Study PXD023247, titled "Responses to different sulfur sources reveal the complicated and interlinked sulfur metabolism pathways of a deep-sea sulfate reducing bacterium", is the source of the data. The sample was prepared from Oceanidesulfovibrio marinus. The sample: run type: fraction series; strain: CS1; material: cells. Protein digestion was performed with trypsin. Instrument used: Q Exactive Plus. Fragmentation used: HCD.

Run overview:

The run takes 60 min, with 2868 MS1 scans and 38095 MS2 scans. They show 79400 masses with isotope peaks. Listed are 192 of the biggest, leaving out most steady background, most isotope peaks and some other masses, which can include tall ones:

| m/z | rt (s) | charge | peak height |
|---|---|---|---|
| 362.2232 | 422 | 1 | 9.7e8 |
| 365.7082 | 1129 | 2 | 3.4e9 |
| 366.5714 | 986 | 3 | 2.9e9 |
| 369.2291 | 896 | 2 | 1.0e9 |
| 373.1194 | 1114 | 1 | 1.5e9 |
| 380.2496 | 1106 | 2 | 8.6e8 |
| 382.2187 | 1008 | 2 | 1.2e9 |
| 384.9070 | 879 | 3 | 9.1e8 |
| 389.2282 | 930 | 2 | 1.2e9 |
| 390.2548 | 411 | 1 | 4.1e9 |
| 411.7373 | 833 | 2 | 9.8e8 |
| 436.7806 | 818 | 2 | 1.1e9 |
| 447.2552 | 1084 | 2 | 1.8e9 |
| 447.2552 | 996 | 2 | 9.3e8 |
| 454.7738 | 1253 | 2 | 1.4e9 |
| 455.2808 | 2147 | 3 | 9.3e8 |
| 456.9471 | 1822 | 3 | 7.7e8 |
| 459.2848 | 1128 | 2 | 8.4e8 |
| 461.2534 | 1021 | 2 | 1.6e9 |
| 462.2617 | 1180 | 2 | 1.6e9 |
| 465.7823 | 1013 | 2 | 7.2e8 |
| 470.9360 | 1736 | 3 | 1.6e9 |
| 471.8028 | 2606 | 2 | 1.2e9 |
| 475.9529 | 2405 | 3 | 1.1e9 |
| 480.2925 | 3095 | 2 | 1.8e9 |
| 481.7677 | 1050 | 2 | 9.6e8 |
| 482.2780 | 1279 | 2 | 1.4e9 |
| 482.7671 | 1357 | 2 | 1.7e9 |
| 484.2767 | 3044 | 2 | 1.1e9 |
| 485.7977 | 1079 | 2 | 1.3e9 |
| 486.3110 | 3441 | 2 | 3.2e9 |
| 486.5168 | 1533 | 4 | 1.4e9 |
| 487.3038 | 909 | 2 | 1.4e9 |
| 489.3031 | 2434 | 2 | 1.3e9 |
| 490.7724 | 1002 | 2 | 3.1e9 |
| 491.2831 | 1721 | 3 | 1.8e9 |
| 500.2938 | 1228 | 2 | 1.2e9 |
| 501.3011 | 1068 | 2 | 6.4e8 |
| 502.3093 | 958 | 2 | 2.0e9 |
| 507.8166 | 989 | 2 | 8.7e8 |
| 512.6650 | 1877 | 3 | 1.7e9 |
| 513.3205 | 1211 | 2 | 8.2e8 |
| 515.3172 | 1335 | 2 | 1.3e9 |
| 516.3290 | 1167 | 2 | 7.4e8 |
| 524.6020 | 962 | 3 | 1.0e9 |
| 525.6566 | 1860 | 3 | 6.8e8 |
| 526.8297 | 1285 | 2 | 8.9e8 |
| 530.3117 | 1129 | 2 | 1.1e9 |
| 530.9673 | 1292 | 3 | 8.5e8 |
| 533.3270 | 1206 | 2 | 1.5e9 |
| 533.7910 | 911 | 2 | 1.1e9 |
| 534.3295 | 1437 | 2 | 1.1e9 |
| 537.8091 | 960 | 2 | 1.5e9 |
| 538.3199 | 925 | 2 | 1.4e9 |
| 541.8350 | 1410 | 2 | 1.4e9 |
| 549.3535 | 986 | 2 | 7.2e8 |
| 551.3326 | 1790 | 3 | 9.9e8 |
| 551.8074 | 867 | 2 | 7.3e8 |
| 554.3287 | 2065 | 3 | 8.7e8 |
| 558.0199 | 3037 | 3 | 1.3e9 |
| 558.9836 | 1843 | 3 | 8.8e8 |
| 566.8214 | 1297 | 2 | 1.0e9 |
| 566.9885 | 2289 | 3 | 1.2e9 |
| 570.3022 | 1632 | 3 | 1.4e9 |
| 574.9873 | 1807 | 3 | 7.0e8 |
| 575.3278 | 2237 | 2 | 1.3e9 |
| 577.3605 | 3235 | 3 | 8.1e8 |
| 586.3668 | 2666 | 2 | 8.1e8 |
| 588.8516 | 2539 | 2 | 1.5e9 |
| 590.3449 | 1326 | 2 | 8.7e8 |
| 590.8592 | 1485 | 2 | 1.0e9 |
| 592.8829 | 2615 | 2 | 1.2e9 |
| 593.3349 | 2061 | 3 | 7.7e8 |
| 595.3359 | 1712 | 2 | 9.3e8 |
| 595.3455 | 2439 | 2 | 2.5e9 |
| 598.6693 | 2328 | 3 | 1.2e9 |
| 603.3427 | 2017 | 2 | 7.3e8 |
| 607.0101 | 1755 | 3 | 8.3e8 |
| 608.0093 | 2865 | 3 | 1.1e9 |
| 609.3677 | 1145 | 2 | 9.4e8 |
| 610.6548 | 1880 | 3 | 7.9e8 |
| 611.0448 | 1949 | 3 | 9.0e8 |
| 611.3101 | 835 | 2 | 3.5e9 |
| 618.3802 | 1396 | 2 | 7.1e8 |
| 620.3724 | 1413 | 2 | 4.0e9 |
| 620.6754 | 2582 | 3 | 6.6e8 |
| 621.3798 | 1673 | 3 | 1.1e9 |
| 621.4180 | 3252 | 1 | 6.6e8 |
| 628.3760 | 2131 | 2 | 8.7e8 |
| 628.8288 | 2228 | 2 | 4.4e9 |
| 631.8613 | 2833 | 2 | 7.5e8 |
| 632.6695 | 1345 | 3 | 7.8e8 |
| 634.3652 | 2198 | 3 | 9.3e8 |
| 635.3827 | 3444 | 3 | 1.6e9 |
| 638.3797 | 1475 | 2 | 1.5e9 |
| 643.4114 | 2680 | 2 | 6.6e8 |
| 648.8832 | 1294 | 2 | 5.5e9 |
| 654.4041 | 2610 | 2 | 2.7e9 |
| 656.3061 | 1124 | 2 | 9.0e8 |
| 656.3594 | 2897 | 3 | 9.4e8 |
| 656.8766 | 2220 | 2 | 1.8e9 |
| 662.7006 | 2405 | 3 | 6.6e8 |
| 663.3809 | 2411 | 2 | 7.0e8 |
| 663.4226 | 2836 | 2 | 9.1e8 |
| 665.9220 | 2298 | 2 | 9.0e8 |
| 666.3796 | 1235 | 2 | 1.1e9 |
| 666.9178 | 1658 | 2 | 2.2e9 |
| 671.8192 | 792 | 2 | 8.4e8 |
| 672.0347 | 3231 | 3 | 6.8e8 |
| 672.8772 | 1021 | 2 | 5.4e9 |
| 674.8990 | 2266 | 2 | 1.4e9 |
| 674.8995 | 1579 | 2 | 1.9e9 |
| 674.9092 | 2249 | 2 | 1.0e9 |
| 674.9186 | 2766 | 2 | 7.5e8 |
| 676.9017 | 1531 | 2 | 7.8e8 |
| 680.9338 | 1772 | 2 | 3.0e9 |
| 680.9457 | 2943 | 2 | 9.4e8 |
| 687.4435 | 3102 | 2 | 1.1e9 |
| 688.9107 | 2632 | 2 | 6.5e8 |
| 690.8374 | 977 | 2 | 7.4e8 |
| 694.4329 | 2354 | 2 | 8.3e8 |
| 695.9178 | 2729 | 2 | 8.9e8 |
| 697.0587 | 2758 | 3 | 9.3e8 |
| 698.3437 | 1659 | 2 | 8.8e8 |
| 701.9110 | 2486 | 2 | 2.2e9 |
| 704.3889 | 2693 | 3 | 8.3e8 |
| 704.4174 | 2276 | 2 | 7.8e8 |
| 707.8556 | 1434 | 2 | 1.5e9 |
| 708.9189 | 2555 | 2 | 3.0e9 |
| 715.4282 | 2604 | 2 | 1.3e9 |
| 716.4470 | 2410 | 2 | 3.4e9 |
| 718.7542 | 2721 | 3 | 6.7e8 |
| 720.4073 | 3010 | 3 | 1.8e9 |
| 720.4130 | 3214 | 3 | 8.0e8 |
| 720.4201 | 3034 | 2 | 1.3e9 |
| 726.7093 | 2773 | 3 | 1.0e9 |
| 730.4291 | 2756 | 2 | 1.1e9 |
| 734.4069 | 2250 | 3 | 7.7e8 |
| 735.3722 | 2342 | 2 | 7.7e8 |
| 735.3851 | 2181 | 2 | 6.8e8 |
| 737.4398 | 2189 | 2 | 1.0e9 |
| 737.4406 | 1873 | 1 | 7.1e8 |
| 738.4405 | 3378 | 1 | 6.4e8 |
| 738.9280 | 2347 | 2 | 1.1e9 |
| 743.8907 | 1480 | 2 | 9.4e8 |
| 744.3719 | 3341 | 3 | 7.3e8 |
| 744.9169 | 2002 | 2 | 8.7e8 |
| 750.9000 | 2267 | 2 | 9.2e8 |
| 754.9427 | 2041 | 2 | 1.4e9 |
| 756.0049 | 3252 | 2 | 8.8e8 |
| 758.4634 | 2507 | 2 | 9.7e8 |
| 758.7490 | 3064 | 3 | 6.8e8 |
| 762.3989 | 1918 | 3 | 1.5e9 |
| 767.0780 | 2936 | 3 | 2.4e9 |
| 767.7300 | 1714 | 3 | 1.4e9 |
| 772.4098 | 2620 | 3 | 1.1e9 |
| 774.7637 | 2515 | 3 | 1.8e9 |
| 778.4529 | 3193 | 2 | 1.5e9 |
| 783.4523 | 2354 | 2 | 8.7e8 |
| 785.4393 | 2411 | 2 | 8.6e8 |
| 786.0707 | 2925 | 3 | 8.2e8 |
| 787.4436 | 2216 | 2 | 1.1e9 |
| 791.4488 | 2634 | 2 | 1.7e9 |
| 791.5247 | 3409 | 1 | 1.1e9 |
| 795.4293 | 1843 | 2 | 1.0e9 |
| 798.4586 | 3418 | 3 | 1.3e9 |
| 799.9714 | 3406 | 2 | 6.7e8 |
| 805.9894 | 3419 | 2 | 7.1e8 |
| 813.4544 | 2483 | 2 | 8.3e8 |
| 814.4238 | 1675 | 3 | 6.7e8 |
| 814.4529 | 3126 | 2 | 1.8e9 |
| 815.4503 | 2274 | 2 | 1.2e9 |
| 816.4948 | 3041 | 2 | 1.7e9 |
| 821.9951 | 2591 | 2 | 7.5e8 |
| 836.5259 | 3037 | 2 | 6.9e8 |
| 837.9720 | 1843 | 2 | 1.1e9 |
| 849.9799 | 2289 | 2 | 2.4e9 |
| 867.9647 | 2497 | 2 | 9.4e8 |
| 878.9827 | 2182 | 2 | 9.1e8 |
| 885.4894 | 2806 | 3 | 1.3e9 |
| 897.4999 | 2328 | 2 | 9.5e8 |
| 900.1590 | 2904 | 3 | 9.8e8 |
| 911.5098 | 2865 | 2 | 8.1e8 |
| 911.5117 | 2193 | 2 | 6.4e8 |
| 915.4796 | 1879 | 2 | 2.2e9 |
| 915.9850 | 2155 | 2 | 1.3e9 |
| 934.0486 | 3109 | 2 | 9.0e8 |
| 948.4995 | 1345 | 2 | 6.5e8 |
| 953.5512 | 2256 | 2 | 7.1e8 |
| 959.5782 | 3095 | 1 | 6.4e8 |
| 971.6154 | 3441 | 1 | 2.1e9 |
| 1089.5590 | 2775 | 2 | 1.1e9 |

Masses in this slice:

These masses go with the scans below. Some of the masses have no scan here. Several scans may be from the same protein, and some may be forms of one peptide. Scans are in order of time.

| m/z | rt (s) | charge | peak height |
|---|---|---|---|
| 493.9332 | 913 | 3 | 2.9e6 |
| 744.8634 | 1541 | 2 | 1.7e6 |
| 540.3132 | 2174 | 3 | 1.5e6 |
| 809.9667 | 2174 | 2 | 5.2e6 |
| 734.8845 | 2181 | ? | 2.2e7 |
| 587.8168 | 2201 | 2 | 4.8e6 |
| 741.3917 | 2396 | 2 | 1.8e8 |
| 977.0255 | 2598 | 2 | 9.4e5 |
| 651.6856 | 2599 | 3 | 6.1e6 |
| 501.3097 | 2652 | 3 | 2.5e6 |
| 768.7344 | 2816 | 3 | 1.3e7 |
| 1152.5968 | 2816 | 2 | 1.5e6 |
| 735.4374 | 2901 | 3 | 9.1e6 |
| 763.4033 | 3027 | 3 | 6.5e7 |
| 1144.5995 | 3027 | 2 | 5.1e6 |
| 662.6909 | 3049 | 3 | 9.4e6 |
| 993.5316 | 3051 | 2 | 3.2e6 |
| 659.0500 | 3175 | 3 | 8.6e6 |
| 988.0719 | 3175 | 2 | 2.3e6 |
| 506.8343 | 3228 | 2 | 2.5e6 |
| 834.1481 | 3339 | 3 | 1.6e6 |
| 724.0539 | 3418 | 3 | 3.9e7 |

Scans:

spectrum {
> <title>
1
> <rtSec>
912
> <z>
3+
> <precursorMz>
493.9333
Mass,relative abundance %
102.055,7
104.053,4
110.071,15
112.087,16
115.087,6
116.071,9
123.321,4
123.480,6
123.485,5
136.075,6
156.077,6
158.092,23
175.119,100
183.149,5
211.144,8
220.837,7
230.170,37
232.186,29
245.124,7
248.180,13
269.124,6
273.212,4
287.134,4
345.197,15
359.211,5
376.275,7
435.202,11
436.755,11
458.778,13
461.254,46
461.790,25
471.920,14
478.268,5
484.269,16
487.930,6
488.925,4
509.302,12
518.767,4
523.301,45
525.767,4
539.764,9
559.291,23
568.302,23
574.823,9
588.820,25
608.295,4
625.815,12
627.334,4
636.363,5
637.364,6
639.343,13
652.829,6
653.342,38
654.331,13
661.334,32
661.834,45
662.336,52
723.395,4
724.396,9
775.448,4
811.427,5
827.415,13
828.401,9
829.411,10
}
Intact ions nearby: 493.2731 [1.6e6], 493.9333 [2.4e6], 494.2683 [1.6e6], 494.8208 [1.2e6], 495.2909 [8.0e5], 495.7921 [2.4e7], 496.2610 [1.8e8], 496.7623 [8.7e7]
ID: [TMT6plex]-DVDK[TMT6plex]EMER (99%)
Protein: Phenylalanine--tRNA ligase beta subunit (pheT, A0ABX6NKZ4)
Assigned peaks:
m/z 102.055: imm E
m/z 104.053: imm M
m/z 112.087: imm R-NH3
m/z 158.092: y1-NH3+
m/z 175.119: y1+
m/z 230.170: whole tag
m/z 287.134: y2-NH3+
m/z 345.197: b1+
m/z 435.202: y3+
m/z 458.778: b4++
m/z 461.254: y5++
m/z 487.930: p-H2O+++
m/z 518.767: y6++
m/z 523.301: b5++
m/z 559.291: b3+
m/z 568.302: y7++
m/z 588.820: b6++
m/z 653.342: b7++

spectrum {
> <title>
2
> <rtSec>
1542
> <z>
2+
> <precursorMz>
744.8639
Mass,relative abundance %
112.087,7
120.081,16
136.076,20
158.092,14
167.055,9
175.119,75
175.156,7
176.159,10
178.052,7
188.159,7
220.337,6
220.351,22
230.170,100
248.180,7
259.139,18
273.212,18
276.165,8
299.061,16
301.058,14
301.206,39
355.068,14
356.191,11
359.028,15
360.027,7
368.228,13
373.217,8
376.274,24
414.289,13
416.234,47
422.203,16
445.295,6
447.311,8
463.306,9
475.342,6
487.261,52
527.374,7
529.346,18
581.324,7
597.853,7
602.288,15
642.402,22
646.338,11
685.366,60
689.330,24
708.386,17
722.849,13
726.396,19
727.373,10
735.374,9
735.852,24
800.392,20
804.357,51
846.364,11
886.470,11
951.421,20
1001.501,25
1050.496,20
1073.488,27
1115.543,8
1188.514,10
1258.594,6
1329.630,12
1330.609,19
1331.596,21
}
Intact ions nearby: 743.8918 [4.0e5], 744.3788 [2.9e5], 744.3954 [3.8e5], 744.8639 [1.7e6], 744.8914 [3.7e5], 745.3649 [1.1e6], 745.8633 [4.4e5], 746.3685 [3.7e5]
ID: [TMT6plex]-ADGTDDFVYTR (99%)
Protein: Acyl-CoA synthetase (E8L03_16655, A0ABX6NL35)
Assigned peaks:
m/z 112.087: imm R-NH3
m/z 120.081: imm F
m/z 136.076: imm Y
m/z 158.092: y1-NH3+
m/z 175.119: y1+
m/z 230.170: whole tag
m/z 259.139: y2-NH3+
m/z 273.212: a1+
m/z 276.165: y2+
m/z 301.206: b1+
m/z 416.234: b2+
m/z 422.203: y3-NH3+
m/z 685.366: y5+
m/z 689.330: b5+
m/z 735.852: p-H2O++
m/z 800.392: y6+
m/z 804.357: b6+
m/z 951.421: b7+
m/z 1050.496: b8+
m/z 1073.488: y9+
m/z 1188.514: y10+

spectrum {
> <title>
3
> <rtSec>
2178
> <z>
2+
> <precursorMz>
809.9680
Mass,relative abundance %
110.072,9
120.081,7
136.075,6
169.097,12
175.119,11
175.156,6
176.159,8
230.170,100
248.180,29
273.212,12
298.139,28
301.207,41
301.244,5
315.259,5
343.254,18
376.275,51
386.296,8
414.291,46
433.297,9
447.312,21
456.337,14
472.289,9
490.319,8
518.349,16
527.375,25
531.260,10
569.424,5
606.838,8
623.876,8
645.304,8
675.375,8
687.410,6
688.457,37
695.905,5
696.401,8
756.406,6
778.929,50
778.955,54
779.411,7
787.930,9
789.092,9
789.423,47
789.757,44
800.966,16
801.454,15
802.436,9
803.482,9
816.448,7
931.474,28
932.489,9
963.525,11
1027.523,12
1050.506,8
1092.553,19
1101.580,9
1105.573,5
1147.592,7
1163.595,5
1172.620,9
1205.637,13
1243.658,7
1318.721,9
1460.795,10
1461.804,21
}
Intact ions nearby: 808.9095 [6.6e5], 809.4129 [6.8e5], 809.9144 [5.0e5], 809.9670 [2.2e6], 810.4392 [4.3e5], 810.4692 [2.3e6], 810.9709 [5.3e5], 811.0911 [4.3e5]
ID: [TMT6plex]-AIIC[Carbamidomethyl]EDGLAAK[TMT6plex] (99%)
Protein: Acyl-CoA synthetase (E8L03_16655, A0ABX6NL35)
Assigned peaks:
m/z 230.170: whole tag
m/z 273.212: a1+
m/z 301.207: b1+
m/z 376.275: y1+
m/z 386.296: a2+
m/z 414.291: b2+
m/z 447.312: y2+
m/z 518.349: y3+
m/z 527.375: b3+
m/z 687.410: b4+
m/z 688.457: y5+
m/z 800.966: p-H2O++
m/z 801.454: p-NH3++
m/z 803.482: y6+
m/z 816.448: b5+
m/z 931.474: b6+
m/z 1092.553: y8+
m/z 1101.580: b8+
m/z 1172.620: b9+
m/z 1205.637: y9+
m/z 1243.658: b10+
m/z 1318.721: y10+

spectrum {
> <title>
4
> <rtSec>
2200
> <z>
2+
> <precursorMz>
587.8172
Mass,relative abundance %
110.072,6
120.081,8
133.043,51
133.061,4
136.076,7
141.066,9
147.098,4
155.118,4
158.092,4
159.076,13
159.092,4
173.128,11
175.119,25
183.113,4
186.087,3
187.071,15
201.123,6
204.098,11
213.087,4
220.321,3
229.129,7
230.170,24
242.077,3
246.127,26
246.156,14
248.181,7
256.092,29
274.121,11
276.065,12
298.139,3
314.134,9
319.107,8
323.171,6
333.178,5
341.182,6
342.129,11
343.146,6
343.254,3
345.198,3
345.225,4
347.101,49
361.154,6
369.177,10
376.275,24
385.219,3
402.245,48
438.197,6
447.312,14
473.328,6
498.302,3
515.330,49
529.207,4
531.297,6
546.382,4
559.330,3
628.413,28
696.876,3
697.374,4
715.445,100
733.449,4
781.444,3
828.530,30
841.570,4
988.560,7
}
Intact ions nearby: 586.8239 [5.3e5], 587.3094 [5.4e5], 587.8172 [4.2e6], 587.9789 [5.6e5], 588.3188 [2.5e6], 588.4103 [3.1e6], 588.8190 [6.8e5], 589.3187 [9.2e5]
ID: ADC[Carbamidomethyl]LSILGVAR (99%)
Protein: Phenylalanine--tRNA ligase beta subunit (pheT, A0ABX6NKZ4)
Assigned peaks:
m/z 133.043: imm C(cam)
m/z 158.092: y1-NH3+
m/z 159.076: a2+
m/z 173.128: int(LS-CO)
m/z 175.119: y1+
m/z 183.113: int(LS-H2O)
m/z 187.071: b2+
m/z 201.123: int(LS)
m/z 229.129: y2-NH3+
m/z 246.127: int(C[Carbamidomethyl]L-CO)
m/z 246.156: y2+
m/z 274.121: int(C[Carbamidomethyl]L)
m/z 276.065: int(DC[Carbamidomethyl])
m/z 319.107: a3+
m/z 343.146: int(C[Carbamidomethyl]LS-H2O)
m/z 345.225: y3+
m/z 347.101: b3+
m/z 361.154: int(C[Carbamidomethyl]LS)
m/z 385.219: y4-NH3+
m/z 402.245: y4+
m/z 498.302: y5-NH3+
m/z 515.330: y5+
m/z 529.207: b5-H2O+
m/z 628.413: y6+
m/z 715.445: y7+
m/z 828.530: y8+
m/z 988.560: y9+

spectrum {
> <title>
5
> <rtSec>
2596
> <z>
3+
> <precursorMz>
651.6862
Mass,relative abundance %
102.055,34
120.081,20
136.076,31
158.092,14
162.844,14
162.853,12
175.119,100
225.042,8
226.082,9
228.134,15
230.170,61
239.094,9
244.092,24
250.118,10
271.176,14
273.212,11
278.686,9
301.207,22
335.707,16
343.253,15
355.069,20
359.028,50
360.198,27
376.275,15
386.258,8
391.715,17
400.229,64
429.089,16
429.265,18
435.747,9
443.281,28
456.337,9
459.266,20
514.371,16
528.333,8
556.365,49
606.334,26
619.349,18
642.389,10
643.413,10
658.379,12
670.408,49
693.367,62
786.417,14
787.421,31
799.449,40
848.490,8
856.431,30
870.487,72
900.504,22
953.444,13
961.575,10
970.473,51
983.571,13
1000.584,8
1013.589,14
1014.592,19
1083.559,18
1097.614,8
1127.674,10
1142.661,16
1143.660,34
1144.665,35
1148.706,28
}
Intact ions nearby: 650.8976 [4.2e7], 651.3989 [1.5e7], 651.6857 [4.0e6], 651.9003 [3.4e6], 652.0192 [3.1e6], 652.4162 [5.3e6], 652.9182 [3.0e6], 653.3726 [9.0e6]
ID: [TMT6plex]-GVGLNEAINYSFVGQR (99%)
Protein: Phenylalanine--tRNA ligase beta subunit (pheT, A0ABX6NKZ4)
Assigned peaks:
m/z 102.055: imm E
m/z 120.081: imm F
m/z 136.076: imm Y
m/z 158.092: y1-NH3+
m/z 175.119: y1+
m/z 226.082: int(NE-H2O)
m/z 228.134: int(LN)
m/z 230.170: whole tag
m/z 244.092: int(NE)
m/z 360.198: y3+
m/z 386.258: b2+
m/z 443.281: b3+
m/z 459.266: y4+
m/z 556.365: b4+
m/z 606.334: y5+
m/z 670.408: b5+
m/z 693.367: y6+
m/z 799.449: b6+
m/z 856.431: y7+
m/z 870.487: b7+
m/z 953.444: y8-NH3+
m/z 970.473: y8+
m/z 983.571: b8+
m/z 1083.559: y9+
m/z 1097.614: b9+
Apparently also in the isolation window: [TMT6plex]-AQVEELLLR, charge 2, m/z 650.40; its peaks: b2+ 429.265, y4+ 514.371, b3+ 528.333, y5+ 643.413, b5+ 786.417

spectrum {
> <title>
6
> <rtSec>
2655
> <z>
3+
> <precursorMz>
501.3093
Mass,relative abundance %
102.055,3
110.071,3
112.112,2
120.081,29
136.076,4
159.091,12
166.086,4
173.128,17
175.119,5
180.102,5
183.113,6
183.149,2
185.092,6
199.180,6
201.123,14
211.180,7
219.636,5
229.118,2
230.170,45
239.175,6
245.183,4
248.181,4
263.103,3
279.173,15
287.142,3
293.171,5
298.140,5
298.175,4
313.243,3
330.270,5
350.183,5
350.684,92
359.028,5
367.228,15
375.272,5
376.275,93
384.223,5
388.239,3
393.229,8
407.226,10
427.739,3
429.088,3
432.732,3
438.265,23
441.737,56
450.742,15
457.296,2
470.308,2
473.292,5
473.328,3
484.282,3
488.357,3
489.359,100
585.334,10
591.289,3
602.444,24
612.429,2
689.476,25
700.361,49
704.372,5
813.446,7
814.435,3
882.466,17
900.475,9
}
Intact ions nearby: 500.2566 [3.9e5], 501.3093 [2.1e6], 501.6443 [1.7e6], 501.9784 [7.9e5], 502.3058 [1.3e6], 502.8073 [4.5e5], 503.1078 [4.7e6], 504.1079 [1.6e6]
ID: [TMT6plex]-HAFDLSLLK[TMT6plex] (99%)
Protein: Phenylalanine--tRNA ligase beta subunit (pheT, A0ABX6NKZ4)
Assigned peaks:
m/z 110.071: imm H
m/z 120.081: imm F
m/z 173.128: int(LS-CO)
m/z 183.113: int(LS-H2O)
m/z 201.123: int(LS)
m/z 219.636: b2++
m/z 229.118: int(DL)
m/z 230.170: whole tag
m/z 245.183: y2++
m/z 263.103: int(FD)
m/z 293.171: b3++
m/z 350.684: b4++
m/z 367.228: b1+
m/z 376.275: y1+
m/z 407.226: b5++
m/z 438.265: b2+
m/z 441.737: b6-H2O++
m/z 450.742: b6++
m/z 489.359: y2+
m/z 585.334: b3+
m/z 602.444: y3+
m/z 689.476: y4+
m/z 700.361: b4+
m/z 813.446: b5+
m/z 882.466: b6-H2O+
m/z 900.475: b6+

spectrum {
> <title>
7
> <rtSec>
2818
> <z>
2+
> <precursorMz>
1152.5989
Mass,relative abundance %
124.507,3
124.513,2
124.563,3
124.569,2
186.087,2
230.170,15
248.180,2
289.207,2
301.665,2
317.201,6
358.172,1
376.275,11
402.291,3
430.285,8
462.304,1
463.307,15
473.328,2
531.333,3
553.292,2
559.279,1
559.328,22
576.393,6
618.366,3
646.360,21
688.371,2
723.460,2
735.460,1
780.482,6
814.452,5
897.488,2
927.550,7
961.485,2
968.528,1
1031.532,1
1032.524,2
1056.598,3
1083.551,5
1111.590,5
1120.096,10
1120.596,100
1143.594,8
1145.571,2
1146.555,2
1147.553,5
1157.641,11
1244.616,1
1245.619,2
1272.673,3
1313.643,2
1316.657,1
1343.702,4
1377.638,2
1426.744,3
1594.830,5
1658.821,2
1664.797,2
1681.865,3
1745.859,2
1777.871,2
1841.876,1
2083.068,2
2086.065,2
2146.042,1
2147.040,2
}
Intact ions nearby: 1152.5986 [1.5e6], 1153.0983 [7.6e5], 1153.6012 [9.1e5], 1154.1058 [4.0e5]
ID: [TMT6plex]-SLESPAM[Oxidation]ADTEFGFISK[TMT6plex] (99%)
Protein: Phenylalanine--tRNA ligase beta subunit (pheT, A0ABX6NKZ4)
Assigned peaks:
m/z 230.170: whole tag
m/z 289.207: a1+
m/z 317.201: b1+
m/z 376.275: y1+
m/z 402.291: a2+
m/z 430.285: b2+
m/z 463.307: y2+
m/z 531.333: a3+
m/z 559.328: b3+
m/z 576.393: y3+
m/z 618.366: a4+
m/z 646.360: b4+
m/z 723.460: y4+
m/z 780.482: y5+
m/z 814.452: b6+
m/z 897.488: b7-CH4SO+
m/z 927.550: y6+
m/z 961.485: b7+
m/z 968.528: b8-CH4SO+
m/z 1032.524: b8+
m/z 1056.598: y7+
m/z 1083.551: b9-CH4SO+
m/z 1120.596: p-CH4SO++
m/z 1143.594: p-H2O++
m/z 1147.553: b9+
m/z 1157.641: y8+
m/z 1272.673: y9+
m/z 1313.643: b11-CH4SO+
m/z 1343.702: y10+
m/z 1377.638: b11+
m/z 1426.744: y11-CH4SO+
m/z 1594.830: y13-CH4SO+
m/z 1658.821: y13+
m/z 1664.797: b14-CH4SO+
m/z 1681.865: y14-CH4SO+
m/z 1745.859: y14+
m/z 1841.876: b15+

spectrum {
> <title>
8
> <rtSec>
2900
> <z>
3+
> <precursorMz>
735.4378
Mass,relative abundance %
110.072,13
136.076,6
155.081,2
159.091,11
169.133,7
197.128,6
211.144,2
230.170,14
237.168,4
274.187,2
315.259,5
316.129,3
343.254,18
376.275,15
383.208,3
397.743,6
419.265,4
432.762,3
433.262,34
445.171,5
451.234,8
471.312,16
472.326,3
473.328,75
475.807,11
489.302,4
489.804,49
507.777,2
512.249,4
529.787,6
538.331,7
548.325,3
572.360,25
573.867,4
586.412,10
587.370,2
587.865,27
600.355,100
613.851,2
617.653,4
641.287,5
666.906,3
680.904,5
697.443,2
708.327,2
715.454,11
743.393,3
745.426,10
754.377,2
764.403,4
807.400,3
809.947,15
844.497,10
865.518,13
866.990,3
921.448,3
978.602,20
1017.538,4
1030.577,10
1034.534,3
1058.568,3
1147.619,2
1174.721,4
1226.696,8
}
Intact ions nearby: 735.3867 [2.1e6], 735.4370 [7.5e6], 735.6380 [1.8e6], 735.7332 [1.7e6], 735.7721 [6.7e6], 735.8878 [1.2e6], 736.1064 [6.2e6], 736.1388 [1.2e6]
ID: [TMT6plex]-ARYTAAIPVWEELPK[TMT6plex] isolated at M+2 (90%)
Protein: Phenylalanine--tRNA ligase beta subunit (pheT, A0ABX6NKZ4)
Assigned peaks:
m/z 136.076: imm Y
m/z 159.091: imm W
m/z 230.170: whole tag
m/z 237.168: y2++
m/z 376.275: y1+
m/z 383.208: int(PVW)
m/z 445.171: int(WEE)
m/z 473.328: y2+
m/z 512.249: int(PVWE)
m/z 586.412: y3+
m/z 613.851: y8++
m/z 697.443: y4-H2O+
m/z 715.454: y4+
m/z 754.377: int(PVWEEL)
m/z 844.497: y5+
m/z 1030.577: y6+
m/z 1226.696: y8+

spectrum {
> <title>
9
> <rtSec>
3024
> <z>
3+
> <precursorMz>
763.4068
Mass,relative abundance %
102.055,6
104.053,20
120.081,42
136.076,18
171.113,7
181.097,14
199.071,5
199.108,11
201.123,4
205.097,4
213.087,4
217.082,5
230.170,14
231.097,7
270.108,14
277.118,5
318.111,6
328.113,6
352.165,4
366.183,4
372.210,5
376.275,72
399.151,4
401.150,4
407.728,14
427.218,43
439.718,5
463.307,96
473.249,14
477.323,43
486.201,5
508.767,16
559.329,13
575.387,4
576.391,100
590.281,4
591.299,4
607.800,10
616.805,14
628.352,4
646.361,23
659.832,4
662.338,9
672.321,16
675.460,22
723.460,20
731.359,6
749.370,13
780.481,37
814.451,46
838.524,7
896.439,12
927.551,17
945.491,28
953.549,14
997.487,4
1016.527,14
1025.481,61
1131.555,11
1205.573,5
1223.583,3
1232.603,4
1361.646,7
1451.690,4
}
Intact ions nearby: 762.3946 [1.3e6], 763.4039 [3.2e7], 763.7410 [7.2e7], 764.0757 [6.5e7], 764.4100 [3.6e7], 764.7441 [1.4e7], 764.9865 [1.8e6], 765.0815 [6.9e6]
Relative to scan 7, this peptide measures about 15.98 Da lighter. Shared peaks include that scan's b4+, b6+, y1+, y2+, y3+, y4+, y5+ and y6+. Shifted by that mass: that scan's b7+ to 945.491, b8+ to 1016.527, b9+ to 1131.555, b11+ to 1361.646.
ID: [TMT6plex]-SLESPAMADTEFGFISK[TMT6plex] (90%)
Protein: Phenylalanine--tRNA ligase beta subunit (pheT, A0ABX6NKZ4)
Assigned peaks:
m/z 102.055: imm E
m/z 104.053: imm M
m/z 120.081: imm F
m/z 199.071: int(ES-H2O)
m/z 201.123: int(IS)
m/z 205.097: int(FG)
m/z 213.087: int(TE-H2O)
m/z 217.082: int(ES)
m/z 230.170: whole tag
m/z 231.097: int(TE)
m/z 277.118: int(EF)
m/z 318.111: int(MAD)
m/z 352.165: int(FGF)
m/z 376.275: y1+
m/z 427.218: int(LESP)
m/z 463.307: y2+
m/z 486.201: int(PAMAD)
m/z 559.329: b3+
m/z 576.391: y3+
m/z 628.352: b4-H2O+
m/z 646.361: b4+
m/z 723.460: y4+
m/z 780.481: y5+
m/z 814.451: b6+
m/z 927.551: y6+
m/z 945.491: b7+
m/z 1016.527: b8+
m/z 1131.555: b9+
m/z 1232.603: b10+
m/z 1361.646: b11+

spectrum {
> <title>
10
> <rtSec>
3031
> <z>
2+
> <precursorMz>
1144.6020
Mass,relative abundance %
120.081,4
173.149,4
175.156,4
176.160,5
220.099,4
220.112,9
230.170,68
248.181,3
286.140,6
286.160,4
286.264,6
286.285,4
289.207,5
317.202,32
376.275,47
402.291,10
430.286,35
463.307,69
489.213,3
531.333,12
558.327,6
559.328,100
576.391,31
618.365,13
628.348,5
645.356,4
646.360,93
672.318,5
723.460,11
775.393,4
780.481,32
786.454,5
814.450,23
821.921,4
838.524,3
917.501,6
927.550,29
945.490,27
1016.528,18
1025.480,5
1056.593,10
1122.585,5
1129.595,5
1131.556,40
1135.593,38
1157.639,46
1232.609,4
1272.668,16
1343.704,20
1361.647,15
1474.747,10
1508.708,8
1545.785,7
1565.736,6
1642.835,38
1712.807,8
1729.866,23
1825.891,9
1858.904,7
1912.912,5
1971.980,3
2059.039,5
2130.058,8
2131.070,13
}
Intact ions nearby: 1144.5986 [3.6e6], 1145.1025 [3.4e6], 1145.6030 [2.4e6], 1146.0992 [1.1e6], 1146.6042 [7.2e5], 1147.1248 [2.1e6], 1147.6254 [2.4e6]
Same neutral mass as scan 9, in a different charge state and at about the same time. Recurring here: that scan's b10+, b11+, y1+, y2+, y3+, y4+, y5+ and y6+.
ID: [TMT6plex]-SLESPAMADTEFGFISK[TMT6plex] (99%)
Protein: Phenylalanine--tRNA ligase beta subunit (pheT, A0ABX6NKZ4)
Assigned peaks:
m/z 120.081: imm F
m/z 230.170: whole tag
m/z 289.207: a1+
m/z 317.202: b1+
m/z 376.275: y1+
m/z 402.291: a2+
m/z 430.286: b2+
m/z 463.307: y2+
m/z 531.333: a3+
m/z 559.328: b3+
m/z 576.391: y3+
m/z 618.365: a4+
m/z 628.348: b4-H2O+
m/z 646.360: b4+
m/z 723.460: y4+
m/z 780.481: y5+
m/z 786.454: a6+
m/z 814.450: b6+
m/z 821.921: y13++
m/z 917.501: a7+
m/z 927.550: y6+
m/z 945.490: b7+
m/z 1016.528: b8+
m/z 1056.593: y7+
m/z 1131.556: b9+
m/z 1135.593: p-H2O++
m/z 1157.639: y8+
m/z 1232.609: b10+
m/z 1272.668: y9+
m/z 1343.704: y10+
m/z 1361.647: b11+
m/z 1474.747: y11+
m/z 1508.708: b12+
m/z 1545.785: y12+
m/z 1565.736: b13+
m/z 1642.835: y13+
m/z 1712.807: b14+
m/z 1729.866: y14+
m/z 1825.891: b15+
m/z 1858.904: y15+
m/z 1912.912: b16+
m/z 1971.980: y16+

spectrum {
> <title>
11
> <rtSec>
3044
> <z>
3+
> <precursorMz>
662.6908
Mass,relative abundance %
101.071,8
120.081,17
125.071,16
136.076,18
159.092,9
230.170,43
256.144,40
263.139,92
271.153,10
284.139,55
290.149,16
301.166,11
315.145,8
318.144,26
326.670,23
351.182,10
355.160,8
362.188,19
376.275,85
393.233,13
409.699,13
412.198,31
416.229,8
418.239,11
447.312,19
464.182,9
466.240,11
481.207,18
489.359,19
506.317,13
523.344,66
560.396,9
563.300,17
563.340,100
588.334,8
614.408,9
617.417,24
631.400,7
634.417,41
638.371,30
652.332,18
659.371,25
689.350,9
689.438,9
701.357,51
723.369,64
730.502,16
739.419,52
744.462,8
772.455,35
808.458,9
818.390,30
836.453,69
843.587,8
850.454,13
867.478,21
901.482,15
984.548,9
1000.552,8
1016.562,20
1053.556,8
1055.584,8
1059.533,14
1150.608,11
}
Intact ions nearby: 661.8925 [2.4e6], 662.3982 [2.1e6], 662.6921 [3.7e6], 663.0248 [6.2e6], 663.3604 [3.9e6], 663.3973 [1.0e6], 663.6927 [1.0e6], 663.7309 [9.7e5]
ID: [TMT6plex]-M[Oxidation]FQALPWQTDFK[TMT6plex] (90%)
Assigned peaks:
m/z 101.071: imm Q
m/z 120.081: imm F
m/z 159.092: imm W
m/z 230.170: whole tag
m/z 376.275: y1+
m/z 412.198: int(PWQ)
m/z 506.317: y2-NH3+
m/z 523.344: y2+
m/z 588.334: b3-CH4SO+
m/z 638.371: y3+
m/z 652.332: b3+
m/z 659.371: b4-CH4SO+
m/z 723.369: b4+
m/z 739.419: y4+
m/z 772.455: b5-CH4SO+
m/z 808.458: a5+
m/z 836.453: b5+
m/z 850.454: y5-NH3+
m/z 867.478: y5+
m/z 1053.556: y6+
m/z 1055.584: b7-CH4SO+
m/z 1150.608: y7+

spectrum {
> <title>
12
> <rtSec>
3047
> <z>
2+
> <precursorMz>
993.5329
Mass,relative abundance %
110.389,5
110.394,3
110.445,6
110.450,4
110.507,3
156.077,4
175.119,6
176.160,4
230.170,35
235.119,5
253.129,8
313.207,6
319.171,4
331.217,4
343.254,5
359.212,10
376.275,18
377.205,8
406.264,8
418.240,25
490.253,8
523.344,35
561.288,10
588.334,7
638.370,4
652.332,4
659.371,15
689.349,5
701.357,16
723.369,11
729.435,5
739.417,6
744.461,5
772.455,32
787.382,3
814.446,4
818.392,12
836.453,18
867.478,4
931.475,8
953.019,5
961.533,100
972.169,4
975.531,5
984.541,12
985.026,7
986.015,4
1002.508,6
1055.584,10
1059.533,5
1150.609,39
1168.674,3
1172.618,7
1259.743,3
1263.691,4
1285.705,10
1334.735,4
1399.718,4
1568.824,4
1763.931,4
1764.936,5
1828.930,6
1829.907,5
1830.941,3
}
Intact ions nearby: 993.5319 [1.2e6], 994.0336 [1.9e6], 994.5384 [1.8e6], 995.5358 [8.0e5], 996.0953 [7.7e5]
ID: [TMT6plex]-EMAQEIAGLLPADVSGR (99%)
Protein: Uncharacterized protein (E8L03_11295, A0ABX6NHF5)
Assigned peaks:
m/z 175.119: y1+
m/z 230.170: whole tag
m/z 319.171: y3+
m/z 331.217: a1+
m/z 359.212: b1+
m/z 418.240: y4+
m/z 490.253: b2+
m/z 561.288: b3+
m/z 689.349: b4+
m/z 701.357: y7+
m/z 814.446: y8+
m/z 818.392: b5+
m/z 931.475: b6+
m/z 984.541: y10+
m/z 1002.508: b7+
m/z 1055.584: y11+
m/z 1059.533: b8+
m/z 1168.674: y12+
m/z 1172.618: b9+
m/z 1285.705: b10+
m/z 1568.824: b13+

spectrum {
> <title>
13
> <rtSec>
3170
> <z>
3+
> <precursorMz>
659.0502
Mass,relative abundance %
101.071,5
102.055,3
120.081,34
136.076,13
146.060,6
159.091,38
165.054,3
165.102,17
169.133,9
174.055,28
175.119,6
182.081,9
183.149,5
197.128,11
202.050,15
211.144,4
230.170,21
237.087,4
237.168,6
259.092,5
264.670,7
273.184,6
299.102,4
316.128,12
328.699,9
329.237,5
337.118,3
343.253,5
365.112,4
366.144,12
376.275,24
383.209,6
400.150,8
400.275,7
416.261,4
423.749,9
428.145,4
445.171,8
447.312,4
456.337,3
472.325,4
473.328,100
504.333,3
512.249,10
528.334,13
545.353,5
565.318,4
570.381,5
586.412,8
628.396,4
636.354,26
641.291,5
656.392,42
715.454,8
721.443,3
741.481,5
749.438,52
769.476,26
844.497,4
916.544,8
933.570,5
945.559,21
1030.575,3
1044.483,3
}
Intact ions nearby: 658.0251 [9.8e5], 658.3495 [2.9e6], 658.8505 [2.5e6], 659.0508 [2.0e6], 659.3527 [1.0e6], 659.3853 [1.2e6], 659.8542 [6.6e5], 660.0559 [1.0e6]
ID: [TMT6plex]-YTAAIPVWEELPK[TMT6plex] (99%)
Protein: Phenylalanine--tRNA ligase beta subunit (pheT, A0ABX6NKZ4)
Assigned peaks:
m/z 102.055: imm E
m/z 136.076: imm Y
m/z 159.091: imm W
m/z 169.133: int(PV-CO)
m/z 183.149: int(IP-CO)
m/z 197.128: int(PV)
m/z 211.144: int(IP)
m/z 230.170: whole tag
m/z 237.168: y2++
m/z 259.092: int(EE)
m/z 316.128: int(WE)
m/z 376.275: y1+
m/z 383.209: int(PVW)
m/z 445.171: int(WEE)
m/z 473.328: y2+
m/z 512.249: int(PVWE)
m/z 565.318: b3+
m/z 586.412: y3+
m/z 636.354: b4+
m/z 641.291: int(PVWEE)
m/z 715.454: y4+
m/z 721.443: a5+
m/z 749.438: b5+
m/z 844.497: y5+
m/z 945.559: b7+
m/z 1030.575: y6+

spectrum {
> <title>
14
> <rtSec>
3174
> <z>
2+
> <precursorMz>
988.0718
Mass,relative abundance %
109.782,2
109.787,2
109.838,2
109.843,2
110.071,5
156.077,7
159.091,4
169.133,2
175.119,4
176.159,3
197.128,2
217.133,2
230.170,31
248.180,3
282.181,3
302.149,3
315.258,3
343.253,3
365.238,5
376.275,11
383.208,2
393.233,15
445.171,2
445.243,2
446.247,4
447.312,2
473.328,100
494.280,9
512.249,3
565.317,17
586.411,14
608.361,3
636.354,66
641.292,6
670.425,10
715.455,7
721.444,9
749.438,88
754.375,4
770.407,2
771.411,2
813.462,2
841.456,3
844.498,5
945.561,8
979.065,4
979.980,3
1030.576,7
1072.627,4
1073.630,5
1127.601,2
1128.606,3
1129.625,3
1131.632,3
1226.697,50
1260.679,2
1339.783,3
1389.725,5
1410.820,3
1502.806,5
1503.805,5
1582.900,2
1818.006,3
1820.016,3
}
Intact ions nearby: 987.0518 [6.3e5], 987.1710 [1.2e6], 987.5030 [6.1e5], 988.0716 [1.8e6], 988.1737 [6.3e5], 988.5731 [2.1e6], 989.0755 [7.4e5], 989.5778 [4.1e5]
The same neutral mass as scan 13, at another charge and at about the same time. Recurring here: that scan's b5+, b7+, y1+, y2+, y3+, y4+, y5+ and y6+.
ID: [TMT6plex]-YTAAIPVWEELPK[TMT6plex] (99%)
Protein: Phenylalanine--tRNA ligase beta subunit (pheT, A0ABX6NKZ4)
Assigned peaks:
m/z 159.091: imm W
m/z 169.133: int(PV-CO)
m/z 197.128: int(PV)
m/z 230.170: whole tag
m/z 282.181: int(AIP)
m/z 365.238: a1+
m/z 376.275: y1+
m/z 383.208: int(PVW)
m/z 393.233: b1+
m/z 445.171: int(WEE)
m/z 473.328: y2+
m/z 494.280: b2+
m/z 512.249: int(PVWE)
m/z 565.317: b3+
m/z 586.411: y3+
m/z 608.361: a4+
m/z 636.354: b4+
m/z 641.292: int(PVWEE)
m/z 715.455: y4+
m/z 721.444: a5+
m/z 749.438: b5+
m/z 754.375: int(PVWEEL)
m/z 844.498: y5+
m/z 945.561: b7+
m/z 979.065: p-H2O++
m/z 1030.576: y6+
m/z 1131.632: b8+
m/z 1226.697: y8+
m/z 1260.679: b9+
m/z 1339.783: y9+
m/z 1389.725: b10+
m/z 1410.820: y10+
m/z 1502.806: b11+
m/z 1503.805: b11+ 13C
m/z 1582.900: y12+

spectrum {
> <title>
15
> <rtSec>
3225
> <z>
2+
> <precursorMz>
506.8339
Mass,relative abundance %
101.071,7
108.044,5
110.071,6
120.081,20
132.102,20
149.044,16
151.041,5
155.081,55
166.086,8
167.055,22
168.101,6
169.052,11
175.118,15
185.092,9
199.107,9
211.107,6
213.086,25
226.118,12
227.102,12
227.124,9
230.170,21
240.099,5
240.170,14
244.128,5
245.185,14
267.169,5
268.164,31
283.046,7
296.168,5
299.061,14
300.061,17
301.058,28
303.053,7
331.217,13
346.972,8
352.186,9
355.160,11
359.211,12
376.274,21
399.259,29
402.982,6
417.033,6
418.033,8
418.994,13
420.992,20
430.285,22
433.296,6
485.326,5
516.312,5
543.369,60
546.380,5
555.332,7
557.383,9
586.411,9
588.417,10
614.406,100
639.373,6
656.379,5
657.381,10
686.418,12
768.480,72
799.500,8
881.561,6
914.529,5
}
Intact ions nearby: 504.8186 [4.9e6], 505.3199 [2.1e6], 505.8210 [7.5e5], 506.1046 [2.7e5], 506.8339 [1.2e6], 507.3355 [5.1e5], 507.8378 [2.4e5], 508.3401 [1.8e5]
ID: [TMT6plex]-TVLAPGLL (98%)
Protein: Phenylalanine--tRNA ligase beta subunit (pheT, A0ABX6NKZ4)
Assigned peaks:
m/z 132.102: y1+
m/z 226.118: int(APG)
m/z 230.170: whole tag
m/z 245.185: y2+
m/z 268.164: int(PGL)
m/z 331.217: b1+
m/z 399.259: y4+
m/z 430.285: b2+
m/z 543.369: b3+
m/z 586.411: a4+
m/z 614.406: b4+
m/z 768.480: b6+
m/z 881.561: b7+

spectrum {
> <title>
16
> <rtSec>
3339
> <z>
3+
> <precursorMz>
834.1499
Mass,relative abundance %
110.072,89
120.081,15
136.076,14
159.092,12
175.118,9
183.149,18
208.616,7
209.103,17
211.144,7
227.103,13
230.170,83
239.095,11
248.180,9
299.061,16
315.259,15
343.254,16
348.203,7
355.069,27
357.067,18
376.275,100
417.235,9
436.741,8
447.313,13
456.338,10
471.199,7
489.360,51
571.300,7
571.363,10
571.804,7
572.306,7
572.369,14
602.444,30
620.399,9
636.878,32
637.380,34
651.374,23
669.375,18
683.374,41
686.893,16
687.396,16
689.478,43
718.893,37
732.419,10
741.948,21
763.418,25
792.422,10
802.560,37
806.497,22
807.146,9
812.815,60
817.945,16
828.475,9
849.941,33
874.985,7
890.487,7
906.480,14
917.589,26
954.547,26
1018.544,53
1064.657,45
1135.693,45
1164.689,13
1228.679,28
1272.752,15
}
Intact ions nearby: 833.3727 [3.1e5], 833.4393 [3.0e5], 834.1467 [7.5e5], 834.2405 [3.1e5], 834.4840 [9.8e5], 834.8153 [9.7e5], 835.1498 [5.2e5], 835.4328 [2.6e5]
Against scan 6, this peptide measures about 998.52 Da heavier. Shared peaks include scan 6's y1+, y2+, y3+ and y4+. Shifted by that mass, divided by the ion's charge: that scan's b2++ to 718.893 (b11++ here), b3++ to 792.422 (b12++ here), b4++ to 849.941 (b13++ here), b5++ to 906.480 (b14++ here).
ID: [TMT6plex]-ILM[Oxidation]ETGQPLHAFDLSLLK[TMT6plex] (99%)
Protein: Phenylalanine--tRNA ligase beta subunit (pheT, A0ABX6NKZ4)
Assigned peaks:
m/z 110.072: imm H
m/z 120.081: imm F
m/z 183.149: int(PL-CO)
m/z 209.103: int(HA)
m/z 211.144: int(PL)
m/z 230.170: whole tag
m/z 315.259: a1+
m/z 343.254: b1+
m/z 348.203: int(PLH)
m/z 376.275: y1+
m/z 456.338: b2+
m/z 471.199: int(HAFD)
m/z 489.360: y2+
m/z 602.444: y3+
m/z 636.878: y9++
m/z 637.380: y9++ 13C
m/z 683.374: b10++
m/z 689.478: y4+
m/z 718.893: b11++
m/z 732.419: b4+
m/z 741.948: y11++
m/z 792.422: b12++
m/z 802.560: y5+
m/z 812.815: p-CH4SO+++
m/z 828.475: p-NH3+++
m/z 849.941: b13++
m/z 890.487: b6+
m/z 906.480: b14++
m/z 917.589: y6+
m/z 954.547: b7-CH4SO+
m/z 1018.544: b7+
m/z 1064.657: y7+
m/z 1135.693: y8+
m/z 1164.689: b9-CH4SO+
m/z 1228.679: b9+
m/z 1272.752: y9+

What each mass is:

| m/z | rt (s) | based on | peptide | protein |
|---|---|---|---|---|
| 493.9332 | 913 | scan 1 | [TMT6plex]-DVDK[TMT6plex]EMER | pheT |
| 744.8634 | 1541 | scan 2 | [TMT6plex]-ADGTDDFVYTR | Acyl-CoA synthetase (A0ABX6NL35) |
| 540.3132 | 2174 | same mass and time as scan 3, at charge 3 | [TMT6plex]-AIIC[Carbamidomethyl]EDGLAAK[TMT6plex] | Acyl-CoA synthetase (A0ABX6NL35) |
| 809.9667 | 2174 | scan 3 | [TMT6plex]-AIIC[Carbamidomethyl]EDGLAAK[TMT6plex] | Acyl-CoA synthetase (A0ABX6NL35) |
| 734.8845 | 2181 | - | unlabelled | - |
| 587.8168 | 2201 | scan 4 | ADC[Carbamidomethyl]LSILGVAR | pheT |
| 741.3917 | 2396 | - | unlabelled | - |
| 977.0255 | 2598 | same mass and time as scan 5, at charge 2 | [TMT6plex]-GVGLNEAINYSFVGQR | pheT |
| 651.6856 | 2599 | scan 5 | [TMT6plex]-GVGLNEAINYSFVGQR | pheT |
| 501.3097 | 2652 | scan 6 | [TMT6plex]-HAFDLSLLK[TMT6plex] | pheT |
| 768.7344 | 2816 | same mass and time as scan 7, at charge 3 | [TMT6plex]-SLESPAM[Oxidation]ADTEFGFISK[TMT6plex] | pheT |
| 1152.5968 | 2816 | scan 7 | [TMT6plex]-SLESPAM[Oxidation]ADTEFGFISK[TMT6plex] | pheT |
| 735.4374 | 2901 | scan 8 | [TMT6plex]-ARYTAAIPVWEELPK[TMT6plex] isolated at M+2 | pheT |
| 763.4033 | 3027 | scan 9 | [TMT6plex]-SLESPAMADTEFGFISK[TMT6plex] | pheT |
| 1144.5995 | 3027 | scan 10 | [TMT6plex]-SLESPAMADTEFGFISK[TMT6plex] | pheT |
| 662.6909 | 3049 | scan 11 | [TMT6plex]-M[Oxidation]FQALPWQTDFK[TMT6plex] | - |
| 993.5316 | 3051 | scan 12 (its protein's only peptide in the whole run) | [TMT6plex]-EMAQEIAGLLPADVSGR | Uncharacterized protein (A0ABX6NHF5) (rests on one peptide) |
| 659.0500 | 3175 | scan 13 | [TMT6plex]-YTAAIPVWEELPK[TMT6plex] | pheT |
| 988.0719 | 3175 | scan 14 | [TMT6plex]-YTAAIPVWEELPK[TMT6plex] | pheT |
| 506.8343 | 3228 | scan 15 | [TMT6plex]-TVLAPGLL | pheT |
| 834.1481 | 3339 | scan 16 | [TMT6plex]-ILM[Oxidation]ETGQPLHAFDLSLLK[TMT6plex] | pheT |
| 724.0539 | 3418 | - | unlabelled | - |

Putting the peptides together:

- Scans 1, 4, 5, 6, 7, 8, 9, 10, 13, 14, 15 and 16: 9 peptides of Phenylalanine--tRNA ligase beta subunit (pheT, A0ABX6NKZ4). These scans cover residues 167-177, 261-278, 491-507, 514-529, 557-564, 704-718 and 790-797 of its 810 residues.
- Scans 2 and 3: 2 peptides of Acyl-CoA synthetase (E8L03_16655, A0ABX6NL35). These scans cover residues 133-143 and 177-187 of its 553 residues.